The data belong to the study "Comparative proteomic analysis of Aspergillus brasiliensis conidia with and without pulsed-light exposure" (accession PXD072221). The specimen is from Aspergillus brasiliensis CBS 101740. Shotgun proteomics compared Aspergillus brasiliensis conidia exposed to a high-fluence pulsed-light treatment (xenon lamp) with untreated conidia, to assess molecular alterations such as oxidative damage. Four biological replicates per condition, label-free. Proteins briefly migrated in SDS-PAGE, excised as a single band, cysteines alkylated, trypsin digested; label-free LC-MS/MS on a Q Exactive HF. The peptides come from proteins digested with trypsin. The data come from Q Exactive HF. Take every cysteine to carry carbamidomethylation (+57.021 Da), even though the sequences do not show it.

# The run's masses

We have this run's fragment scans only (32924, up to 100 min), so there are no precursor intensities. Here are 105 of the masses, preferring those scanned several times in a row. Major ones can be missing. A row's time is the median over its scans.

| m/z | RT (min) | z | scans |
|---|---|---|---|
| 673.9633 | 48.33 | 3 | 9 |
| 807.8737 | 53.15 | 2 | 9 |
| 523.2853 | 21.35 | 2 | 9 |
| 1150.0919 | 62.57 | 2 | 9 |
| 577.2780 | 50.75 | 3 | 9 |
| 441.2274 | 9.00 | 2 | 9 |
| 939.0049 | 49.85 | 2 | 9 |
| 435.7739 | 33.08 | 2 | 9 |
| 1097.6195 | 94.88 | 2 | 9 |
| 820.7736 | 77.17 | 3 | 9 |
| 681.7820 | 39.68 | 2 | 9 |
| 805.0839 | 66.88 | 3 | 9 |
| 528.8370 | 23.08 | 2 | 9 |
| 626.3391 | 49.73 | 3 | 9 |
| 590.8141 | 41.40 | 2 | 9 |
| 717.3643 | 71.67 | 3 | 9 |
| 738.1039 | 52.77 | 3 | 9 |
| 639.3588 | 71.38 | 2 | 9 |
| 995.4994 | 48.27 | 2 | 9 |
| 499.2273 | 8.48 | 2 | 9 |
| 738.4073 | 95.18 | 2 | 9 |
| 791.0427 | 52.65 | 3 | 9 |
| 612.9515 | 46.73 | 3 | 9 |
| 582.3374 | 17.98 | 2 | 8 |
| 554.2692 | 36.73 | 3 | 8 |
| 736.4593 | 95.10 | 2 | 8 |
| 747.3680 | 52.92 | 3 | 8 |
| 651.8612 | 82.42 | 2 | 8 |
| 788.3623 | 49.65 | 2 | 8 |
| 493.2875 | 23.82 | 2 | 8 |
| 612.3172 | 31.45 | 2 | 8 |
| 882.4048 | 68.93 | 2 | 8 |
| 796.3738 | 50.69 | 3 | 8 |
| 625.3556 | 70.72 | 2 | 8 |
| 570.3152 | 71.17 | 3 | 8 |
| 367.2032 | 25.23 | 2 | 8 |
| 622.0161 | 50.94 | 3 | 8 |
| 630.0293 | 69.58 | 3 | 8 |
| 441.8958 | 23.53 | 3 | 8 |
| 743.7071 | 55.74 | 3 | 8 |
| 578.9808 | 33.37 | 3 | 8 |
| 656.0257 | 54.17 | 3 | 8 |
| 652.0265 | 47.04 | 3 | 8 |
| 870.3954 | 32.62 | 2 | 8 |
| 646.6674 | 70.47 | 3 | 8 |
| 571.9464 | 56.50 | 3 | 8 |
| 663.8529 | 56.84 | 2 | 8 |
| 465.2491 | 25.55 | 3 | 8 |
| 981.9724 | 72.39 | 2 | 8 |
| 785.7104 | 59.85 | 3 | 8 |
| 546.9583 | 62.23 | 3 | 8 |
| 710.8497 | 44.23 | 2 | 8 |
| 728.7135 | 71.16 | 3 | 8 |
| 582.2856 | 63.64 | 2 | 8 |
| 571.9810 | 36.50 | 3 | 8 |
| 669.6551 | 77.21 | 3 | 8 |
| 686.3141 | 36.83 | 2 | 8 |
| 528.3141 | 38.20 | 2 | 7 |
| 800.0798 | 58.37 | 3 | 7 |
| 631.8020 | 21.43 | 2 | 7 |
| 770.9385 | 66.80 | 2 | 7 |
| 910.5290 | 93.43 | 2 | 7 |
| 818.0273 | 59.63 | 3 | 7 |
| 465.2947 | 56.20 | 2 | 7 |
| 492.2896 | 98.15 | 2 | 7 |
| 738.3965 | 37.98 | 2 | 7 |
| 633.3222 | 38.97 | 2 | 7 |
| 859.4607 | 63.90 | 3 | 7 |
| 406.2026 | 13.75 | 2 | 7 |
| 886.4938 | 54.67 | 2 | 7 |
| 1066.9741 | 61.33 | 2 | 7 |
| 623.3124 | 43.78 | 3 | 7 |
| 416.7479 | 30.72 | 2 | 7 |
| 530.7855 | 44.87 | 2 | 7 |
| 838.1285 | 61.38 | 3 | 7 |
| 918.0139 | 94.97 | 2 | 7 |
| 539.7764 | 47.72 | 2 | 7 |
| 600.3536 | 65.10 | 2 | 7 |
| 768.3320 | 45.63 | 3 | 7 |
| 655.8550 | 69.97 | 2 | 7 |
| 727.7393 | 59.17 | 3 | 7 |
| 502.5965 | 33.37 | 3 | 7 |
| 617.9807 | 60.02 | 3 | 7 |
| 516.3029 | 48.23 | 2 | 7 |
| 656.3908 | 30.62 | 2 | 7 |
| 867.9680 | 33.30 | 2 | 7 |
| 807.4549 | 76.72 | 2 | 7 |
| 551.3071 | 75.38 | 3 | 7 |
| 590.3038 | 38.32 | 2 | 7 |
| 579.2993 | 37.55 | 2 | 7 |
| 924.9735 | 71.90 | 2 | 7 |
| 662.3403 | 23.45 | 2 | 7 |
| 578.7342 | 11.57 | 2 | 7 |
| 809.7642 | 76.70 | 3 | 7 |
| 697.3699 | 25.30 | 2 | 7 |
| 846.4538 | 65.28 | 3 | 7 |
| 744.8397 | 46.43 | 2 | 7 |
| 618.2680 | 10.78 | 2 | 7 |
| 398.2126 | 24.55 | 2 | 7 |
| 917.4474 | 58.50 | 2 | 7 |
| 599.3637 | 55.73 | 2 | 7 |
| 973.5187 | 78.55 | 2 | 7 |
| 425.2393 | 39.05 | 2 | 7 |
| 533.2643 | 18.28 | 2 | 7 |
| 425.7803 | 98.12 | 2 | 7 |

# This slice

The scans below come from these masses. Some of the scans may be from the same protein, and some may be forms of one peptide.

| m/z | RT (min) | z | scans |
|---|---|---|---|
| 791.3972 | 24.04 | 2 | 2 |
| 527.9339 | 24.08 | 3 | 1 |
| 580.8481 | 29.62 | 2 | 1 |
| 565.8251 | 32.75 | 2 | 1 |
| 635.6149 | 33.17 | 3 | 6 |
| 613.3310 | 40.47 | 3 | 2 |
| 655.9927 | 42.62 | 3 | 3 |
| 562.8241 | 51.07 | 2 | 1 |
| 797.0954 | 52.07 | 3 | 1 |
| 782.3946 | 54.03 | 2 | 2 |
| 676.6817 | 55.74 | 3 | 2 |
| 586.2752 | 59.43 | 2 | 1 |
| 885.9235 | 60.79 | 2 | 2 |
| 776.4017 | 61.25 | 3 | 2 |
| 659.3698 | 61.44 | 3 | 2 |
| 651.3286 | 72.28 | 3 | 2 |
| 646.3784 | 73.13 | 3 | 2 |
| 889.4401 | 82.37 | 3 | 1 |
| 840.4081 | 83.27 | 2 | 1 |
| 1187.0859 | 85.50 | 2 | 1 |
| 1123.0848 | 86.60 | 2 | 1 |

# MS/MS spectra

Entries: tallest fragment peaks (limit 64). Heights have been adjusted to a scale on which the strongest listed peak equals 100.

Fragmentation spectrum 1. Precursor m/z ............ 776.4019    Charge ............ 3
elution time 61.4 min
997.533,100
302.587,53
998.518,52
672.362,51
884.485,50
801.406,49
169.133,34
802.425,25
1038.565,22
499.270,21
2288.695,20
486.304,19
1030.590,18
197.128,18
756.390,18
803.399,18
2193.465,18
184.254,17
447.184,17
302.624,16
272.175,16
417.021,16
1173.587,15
Best match: KPPFSVEVPGYEPVEGETIPR (0.90)
From: AMP-dependent synthetase/ligase domain-containing protein (ASPBRDRAFT_43208, A0A1L9UJP5)
Peak assignments: 169.133 VP-CO internal, 197.128 VP internal, 272.175 y(2), 447.184 PGYE internal, 486.304 y(4), 499.270 y(9)++, 672.362 y(6), 801.406 y(7), 884.485 b(8), 997.533 y(9), 1038.565 b(10)

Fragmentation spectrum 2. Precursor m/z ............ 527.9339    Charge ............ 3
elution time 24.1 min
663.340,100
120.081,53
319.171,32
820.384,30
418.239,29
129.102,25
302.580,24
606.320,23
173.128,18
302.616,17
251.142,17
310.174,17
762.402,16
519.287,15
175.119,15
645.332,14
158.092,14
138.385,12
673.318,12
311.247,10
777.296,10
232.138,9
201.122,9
Best match: VDNKDTFVGSTVSGR (0.99)
From: Phosphoglucomutase (ASPBRDRAFT_26569, A0A1L9UWS2)
Peak assignments: 120.081 immonium F, 158.092 y(1)-NH3, 173.128 TV-CO internal, 175.119 y(1), 201.122 TV internal, 232.138 y(2), 251.142 y(5)-H2O++, 319.171 y(3), 418.239 y(4), 519.287 y(5), 606.320 y(6), 645.332 y(7)-H2O, 663.340 y(7), 673.318 b(6), 762.402 y(8), 820.384 b(7)

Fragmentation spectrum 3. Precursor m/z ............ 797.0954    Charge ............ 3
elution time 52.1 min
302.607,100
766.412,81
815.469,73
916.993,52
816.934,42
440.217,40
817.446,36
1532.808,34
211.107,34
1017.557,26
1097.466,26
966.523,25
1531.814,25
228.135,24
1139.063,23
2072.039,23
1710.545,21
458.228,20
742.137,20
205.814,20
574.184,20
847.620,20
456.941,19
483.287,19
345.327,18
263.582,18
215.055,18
Best match: (+42.01)-SVQTVSITPFTDQKPGTSGLRK (0.60)
From: Phosphoglucomutase (ASPBRDRAFT_26569, A0A1L9UWS2), if the peptide is right
Peak assignments: 211.107 b(2)-H2O, 228.135 VQ internal, 766.412 y(14)++, 815.469 y(8), 816.934 y(15)++, 916.993 y(17)++, 966.523 y(18)++, 1531.814 y(14), 1532.808 y(14) iso1

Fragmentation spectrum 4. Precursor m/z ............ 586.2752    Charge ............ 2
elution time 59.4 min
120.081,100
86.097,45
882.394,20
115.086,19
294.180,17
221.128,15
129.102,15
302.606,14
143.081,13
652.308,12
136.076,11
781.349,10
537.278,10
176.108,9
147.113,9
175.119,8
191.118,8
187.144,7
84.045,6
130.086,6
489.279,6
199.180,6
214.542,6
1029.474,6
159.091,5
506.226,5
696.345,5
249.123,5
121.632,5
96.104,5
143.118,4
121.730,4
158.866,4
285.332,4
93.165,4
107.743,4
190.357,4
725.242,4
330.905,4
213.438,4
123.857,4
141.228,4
Best match: AAFTEDGWFK (0.99)
From: Carrier domain-containing protein (ASPBRDRAFT_131188, A0A1L9UCM5)
Peak assignments: 84.045 immonium E-H2O, 115.086 a(2), 120.081 immonium F, 129.102 y(1)-H2O, 130.086 y(1)-NH3, 143.081 b(2), 147.113 y(1), 159.091 immonium W, 221.128 FT-CO internal, 249.123 FT internal, 294.180 y(2), 506.226 y(8)-H2O++, 537.278 y(4), 652.308 y(5), 781.349 y(6), 882.394 y(7), 1029.474 y(8)

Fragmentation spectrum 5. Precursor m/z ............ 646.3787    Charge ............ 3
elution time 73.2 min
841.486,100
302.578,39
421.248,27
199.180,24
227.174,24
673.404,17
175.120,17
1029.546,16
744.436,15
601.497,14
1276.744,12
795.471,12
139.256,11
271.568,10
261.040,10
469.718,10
Best match: LLVGQNGILSTPAASNLIR (0.90)
From: Phosphoglucomutase (ASPBRDRAFT_26569, A0A1L9UWS2)
Peak assignments: 175.120 y(1), 199.180 a(2), 227.174 b(2), 421.248 y(8)++, 673.404 y(6), 744.436 y(7), 795.471 b(8), 841.486 y(8)

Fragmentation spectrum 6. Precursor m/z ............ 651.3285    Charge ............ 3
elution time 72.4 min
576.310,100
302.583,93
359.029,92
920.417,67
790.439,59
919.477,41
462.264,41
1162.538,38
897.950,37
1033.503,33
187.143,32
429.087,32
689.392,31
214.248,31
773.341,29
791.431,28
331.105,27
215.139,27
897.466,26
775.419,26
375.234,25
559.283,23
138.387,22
Best match: GTEDDRVFLETLNSISR (0.99)
From: Carrier domain-containing protein (ASPBRDRAFT_131188, A0A1L9UCM5)
Peak assignments: 187.143 TL-CO internal, 215.139 TL internal, 375.234 y(3), 462.264 y(4), 559.283 y(5)-NH3, 576.310 y(5), 689.392 y(6), 773.341 b(7), 775.419 y(13)++, 790.439 y(7), 897.466 y(15)++, 919.477 y(8), 920.417 b(8), 1033.503 b(9), 1162.538 b(10)

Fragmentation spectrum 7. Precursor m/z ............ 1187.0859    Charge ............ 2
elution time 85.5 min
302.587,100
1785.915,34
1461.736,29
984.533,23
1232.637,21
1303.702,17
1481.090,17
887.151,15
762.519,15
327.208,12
Best match: ETNAGDPNLGTAFTGPLWWVAR (0.60)
From: PNPLA domain-containing protein (ASPBRDRAFT_675270, A0A1L9UKX2), if the peptide is right
Peak assignments: 327.208 y(3)-H2O, 984.533 y(8), 1232.637 y(10), 1461.736 y(13), 1785.915 y(16)

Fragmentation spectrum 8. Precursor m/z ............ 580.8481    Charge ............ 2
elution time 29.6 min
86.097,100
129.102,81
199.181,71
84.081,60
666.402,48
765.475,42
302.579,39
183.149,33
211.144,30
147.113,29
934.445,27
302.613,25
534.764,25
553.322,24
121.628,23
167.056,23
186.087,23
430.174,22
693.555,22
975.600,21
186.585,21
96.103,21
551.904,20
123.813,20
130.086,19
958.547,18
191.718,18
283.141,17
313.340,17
Best match: GQPLVLIQHR (0.99)
From: Prephenate dehydrogenase [NADP(+)] (ASPBRDRAFT_51846, A0A1L9UWX2)
Peak assignments: 86.097 immonium L/I, 186.087 b(2), 283.141 b(3), 553.322 y(4), 666.402 y(5), 765.475 y(6)

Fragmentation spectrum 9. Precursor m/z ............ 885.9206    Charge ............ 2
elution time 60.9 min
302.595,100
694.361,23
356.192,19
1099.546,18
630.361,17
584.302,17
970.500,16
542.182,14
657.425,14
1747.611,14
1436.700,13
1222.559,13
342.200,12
Best match: SGENGNLELYGPM(+15.99)VFK (0.60)
From: Carrier domain-containing protein (ASPBRDRAFT_131188, A0A1L9UCM5), if the peptide is right
Peak assignments: 542.182 b(6)-NH3, 630.361 y(6)-CH4SO, 694.361 y(6), 970.500 y(8), 1099.546 y(9)

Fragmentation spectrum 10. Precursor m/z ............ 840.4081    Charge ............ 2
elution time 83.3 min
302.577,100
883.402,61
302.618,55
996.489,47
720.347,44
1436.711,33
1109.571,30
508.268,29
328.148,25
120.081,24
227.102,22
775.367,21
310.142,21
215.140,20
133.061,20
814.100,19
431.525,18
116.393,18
Best match: DQPETILYPDFWR (0.99)
From: Carrier domain-containing protein (ASPBRDRAFT_131188, A0A1L9UCM5)
Peak assignments: 120.081 immonium F, 215.140 TI internal, 227.102 PE internal, 328.148 PET internal, 508.268 y(3), 720.347 y(5), 883.402 y(6), 996.489 y(7), 1109.571 y(8), 1436.711 y(11)

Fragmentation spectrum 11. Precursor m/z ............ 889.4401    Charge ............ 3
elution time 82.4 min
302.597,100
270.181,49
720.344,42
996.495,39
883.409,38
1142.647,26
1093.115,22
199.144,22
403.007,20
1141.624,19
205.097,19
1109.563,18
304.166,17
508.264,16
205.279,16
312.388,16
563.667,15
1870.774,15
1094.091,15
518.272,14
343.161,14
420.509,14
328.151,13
Best match: GFVFYSVGKDQPETILYPDFWR isolated at M+2 (0.50) or GFVFYSVGKDQ(+0.98)PETILYPDFWR isolated at M+1 (0.40)
The 1 Da shift has two readings: isotope or deamidation.
From: Carrier domain-containing protein (ASPBRDRAFT_131188, A0A1L9UCM5)
Peak assignments (first sequence): 205.097 b(2), 304.166 b(3), 328.151 PET internal, 508.264 y(3), 720.344 y(5), 883.409 y(6), 996.495 y(7), 1109.563 y(8)

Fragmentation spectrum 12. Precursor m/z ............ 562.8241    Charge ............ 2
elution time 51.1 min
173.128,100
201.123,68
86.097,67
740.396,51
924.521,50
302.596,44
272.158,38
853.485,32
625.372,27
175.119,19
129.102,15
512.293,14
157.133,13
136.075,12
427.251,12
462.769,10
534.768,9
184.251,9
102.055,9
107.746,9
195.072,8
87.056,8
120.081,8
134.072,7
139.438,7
Best match: SLALDLSHLR (0.99)
From: Carrier domain-containing protein (ASPBRDRAFT_131188, A0A1L9UCM5)
Peak assignments: 86.097 immonium L/I, 173.128 a(2), 175.119 y(1), 201.123 b(2), 272.158 b(3), 427.251 y(7)++, 462.769 y(8)++, 512.293 y(4), 625.372 y(5), 740.396 y(6), 853.485 y(7), 924.521 y(8)

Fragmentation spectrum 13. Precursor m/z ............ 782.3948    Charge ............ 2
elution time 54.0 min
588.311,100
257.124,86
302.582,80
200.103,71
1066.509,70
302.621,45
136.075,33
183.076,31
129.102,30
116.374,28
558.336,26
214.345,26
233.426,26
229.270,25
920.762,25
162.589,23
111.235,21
Best match: AQGLQSYEVPTGWK (0.90)
From: Phosphoglucomutase (ASPBRDRAFT_26569, A0A1L9UWS2)
Peak assignments: 129.102 y(1)-H2O, 136.075 immonium Y, 183.076 b(2)-NH3, 200.103 b(2), 257.124 b(3), 588.311 y(5), 1066.509 y(9)

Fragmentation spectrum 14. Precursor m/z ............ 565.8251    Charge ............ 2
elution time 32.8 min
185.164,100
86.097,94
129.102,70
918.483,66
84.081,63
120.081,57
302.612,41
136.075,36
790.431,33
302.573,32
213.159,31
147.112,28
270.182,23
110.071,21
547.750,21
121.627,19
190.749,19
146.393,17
Best match: VLGATGGVEISK (0.90)
From: Uncharacterized protein (ASPBRDRAFT_62951, A0A1L9URQ8)
Peak assignments: 84.081 immonium K-NH3, 86.097 immonium L/I, 129.102 y(1)-H2O, 147.112 y(1), 185.164 a(2), 213.159 b(2), 270.182 b(3), 790.431 y(8), 918.483 y(10)

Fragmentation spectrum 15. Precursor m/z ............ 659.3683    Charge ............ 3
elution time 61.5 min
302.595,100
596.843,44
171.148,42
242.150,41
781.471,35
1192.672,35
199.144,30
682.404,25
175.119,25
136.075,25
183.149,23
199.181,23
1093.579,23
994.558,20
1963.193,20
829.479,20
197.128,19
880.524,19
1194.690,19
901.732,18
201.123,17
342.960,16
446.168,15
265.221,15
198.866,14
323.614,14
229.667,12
Best match: GALIEVSNPTNVVSHGLLR (0.90)
From: Carrier domain-containing protein (ASPBRDRAFT_145702, A0A1L9UYG6)
Peak assignments: 175.119 y(1), 242.150 b(3), 596.843 y(11)++, 682.404 y(6), 781.471 y(7), 880.524 y(8), 1192.672 y(11)

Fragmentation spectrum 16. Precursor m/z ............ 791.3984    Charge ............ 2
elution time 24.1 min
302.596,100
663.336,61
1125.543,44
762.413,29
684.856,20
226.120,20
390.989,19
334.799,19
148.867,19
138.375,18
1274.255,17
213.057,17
Best match: VDNKDTFVGSTVSGR (0.60)
From: Phosphoglucomutase (ASPBRDRAFT_26569, A0A1L9UWS2), if the peptide is right
Peak assignments: 663.336 y(7), 762.413 y(8), 1125.543 y(11)

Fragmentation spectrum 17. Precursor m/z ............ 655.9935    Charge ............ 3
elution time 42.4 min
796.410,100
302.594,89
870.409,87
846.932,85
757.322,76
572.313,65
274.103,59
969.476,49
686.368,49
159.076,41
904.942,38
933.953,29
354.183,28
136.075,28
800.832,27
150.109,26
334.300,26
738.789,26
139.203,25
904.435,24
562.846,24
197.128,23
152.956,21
Best match: TGDTGYIDNRDNLVLSGR (0.90)
From: Carrier domain-containing protein (ASPBRDRAFT_131188, A0A1L9UCM5)
Peak assignments: 136.075 immonium Y, 159.076 b(2), 274.103 b(3), 572.313 y(10)++, 686.368 y(12)++, 796.410 y(14)++, 846.932 y(15)++

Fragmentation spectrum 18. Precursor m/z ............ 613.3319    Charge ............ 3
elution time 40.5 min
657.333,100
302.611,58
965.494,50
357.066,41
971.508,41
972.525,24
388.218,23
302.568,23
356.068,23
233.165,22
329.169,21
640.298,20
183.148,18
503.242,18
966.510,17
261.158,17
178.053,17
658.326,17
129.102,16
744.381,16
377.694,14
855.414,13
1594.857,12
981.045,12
Best match: GPKPYNPIVQLQDGPSK (0.90)
From: Carrier domain-containing protein (ASPBRDRAFT_131188, A0A1L9UCM5)
Peak assignments: 129.102 y(1)-H2O, 329.169 b(6)++, 377.694 b(7)++, 388.218 y(4), 503.242 y(5), 640.298 b(6)-NH3, 657.333 b(6), 744.381 y(7), 855.414 y(8)-NH3, 971.508 y(9)

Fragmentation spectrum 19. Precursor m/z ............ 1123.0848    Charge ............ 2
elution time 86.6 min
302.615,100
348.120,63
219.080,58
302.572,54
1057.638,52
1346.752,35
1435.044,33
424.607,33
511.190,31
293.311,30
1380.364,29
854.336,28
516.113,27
Best match: M(+15.99)AEYSVTTAFAPNFLVALVGK (0.60)
From: Carrier domain-containing protein (ASPBRDRAFT_131188, A0A1L9UCM5), if the peptide is right
Peak assignments: 219.080 b(2), 348.120 b(3), 511.190 b(4), 1057.638 y(10)

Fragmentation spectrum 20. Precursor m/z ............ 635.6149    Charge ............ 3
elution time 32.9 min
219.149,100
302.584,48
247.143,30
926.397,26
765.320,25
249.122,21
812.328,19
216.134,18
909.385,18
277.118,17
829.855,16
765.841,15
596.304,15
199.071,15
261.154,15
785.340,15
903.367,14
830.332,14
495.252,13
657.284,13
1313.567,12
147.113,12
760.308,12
Best match: no peptide assigned

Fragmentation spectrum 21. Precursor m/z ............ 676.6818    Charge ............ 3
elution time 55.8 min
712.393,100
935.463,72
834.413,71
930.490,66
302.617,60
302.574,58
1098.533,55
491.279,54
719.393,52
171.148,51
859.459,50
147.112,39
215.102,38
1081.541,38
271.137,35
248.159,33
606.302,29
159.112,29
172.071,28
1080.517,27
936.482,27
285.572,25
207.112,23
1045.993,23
Best match: KVVDVGNFAYTDLDGSVTK (0.99)
From: Phosphoglucomutase (ASPBRDRAFT_26569, A0A1L9UWS2)
Peak assignments: 147.112 y(1), 172.071 GN internal, 215.102 VD internal, 248.159 y(2), 271.137 VGN internal, 491.279 y(5), 606.302 y(6), 712.393 b(7), 719.393 y(7), 834.413 y(8), 859.459 b(8), 930.490 b(9), 935.463 y(9), 1080.517 y(10)-H2O, 1098.533 y(10)

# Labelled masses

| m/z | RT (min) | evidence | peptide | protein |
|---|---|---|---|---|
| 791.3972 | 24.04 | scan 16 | VDNKDTFVGSTVSGR (uncertain) | Phosphoglucomutase (A0A1L9UWS2), if the peptide is right |
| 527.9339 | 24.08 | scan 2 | VDNKDTFVGSTVSGR | Phosphoglucomutase (A0A1L9UWS2) |
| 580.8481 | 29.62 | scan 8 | GQPLVLIQHR | Prephenate dehydrogenase [NADP(+)] (A0A1L9UWX2) |
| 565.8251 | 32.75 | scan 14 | VLGATGGVEISK | Uncharacterized protein (A0A1L9URQ8) |
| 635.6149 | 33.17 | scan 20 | no label | - |
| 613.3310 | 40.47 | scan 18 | GPKPYNPIVQLQDGPSK | Carrier domain-containing protein (A0A1L9UCM5) |
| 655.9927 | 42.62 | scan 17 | TGDTGYIDNRDNLVLSGR | Carrier domain-containing protein (A0A1L9UCM5) |
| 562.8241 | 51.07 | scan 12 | SLALDLSHLR | Carrier domain-containing protein (A0A1L9UCM5) |
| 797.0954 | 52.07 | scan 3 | (+42.01)-SVQTVSITPFTDQKPGTSGLRK (uncertain) | Phosphoglucomutase (A0A1L9UWS2), if the peptide is right |
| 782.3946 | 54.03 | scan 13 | AQGLQSYEVPTGWK | Phosphoglucomutase (A0A1L9UWS2) |
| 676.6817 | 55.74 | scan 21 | KVVDVGNFAYTDLDGSVTK | Phosphoglucomutase (A0A1L9UWS2) |
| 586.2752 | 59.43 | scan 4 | AAFTEDGWFK | Carrier domain-containing protein (A0A1L9UCM5) |
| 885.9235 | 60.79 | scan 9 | SGENGNLELYGPM(+15.99)VFK (uncertain) | Carrier domain-containing protein (A0A1L9UCM5), if the peptide is right |
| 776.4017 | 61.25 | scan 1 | KPPFSVEVPGYEPVEGETIPR | AMP-dependent synthetase/ligase domain-containing protein (A0A1L9UJP5) |
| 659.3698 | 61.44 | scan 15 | GALIEVSNPTNVVSHGLLR | Carrier domain-containing protein (A0A1L9UYG6) |
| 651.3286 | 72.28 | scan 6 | GTEDDRVFLETLNSISR | Carrier domain-containing protein (A0A1L9UCM5) |
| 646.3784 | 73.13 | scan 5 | LLVGQNGILSTPAASNLIR | Phosphoglucomutase (A0A1L9UWS2) |
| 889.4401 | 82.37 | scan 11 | GFVFYSVGKDQPETILYPDFWR isolated at M+2 (uncertain) | Carrier domain-containing protein (A0A1L9UCM5) |
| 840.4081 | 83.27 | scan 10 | DQPETILYPDFWR | Carrier domain-containing protein (A0A1L9UCM5) |
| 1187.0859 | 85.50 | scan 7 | ETNAGDPNLGTAFTGPLWWVAR (uncertain) | PNPLA domain-containing protein (A0A1L9UKX2), if the peptide is right |
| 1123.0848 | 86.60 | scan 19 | M(+15.99)AEYSVTTAFAPNFLVALVGK (uncertain) | Carrier domain-containing protein (A0A1L9UCM5), if the peptide is right |

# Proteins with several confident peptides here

- Scans 2, 5, 13 and 21: 4 peptides of Phosphoglucomutase (ASPBRDRAFT_26569, A0A1L9UWS2). These scans cover residues 83-101, 337-350 and 446-479 of its 555 residues. Scans 3 and 16 may belong here too.
- Scans 4, 6, 10, 11, 12, 17 and 18: 7 peptides of Carrier domain-containing protein (ASPBRDRAFT_131188, A0A1L9UCM5). These scans cover residues 20-41, 277-286, 397-424, 483-499 and 644-660 of its 925 residues. Scans 9 and 19 may belong here too.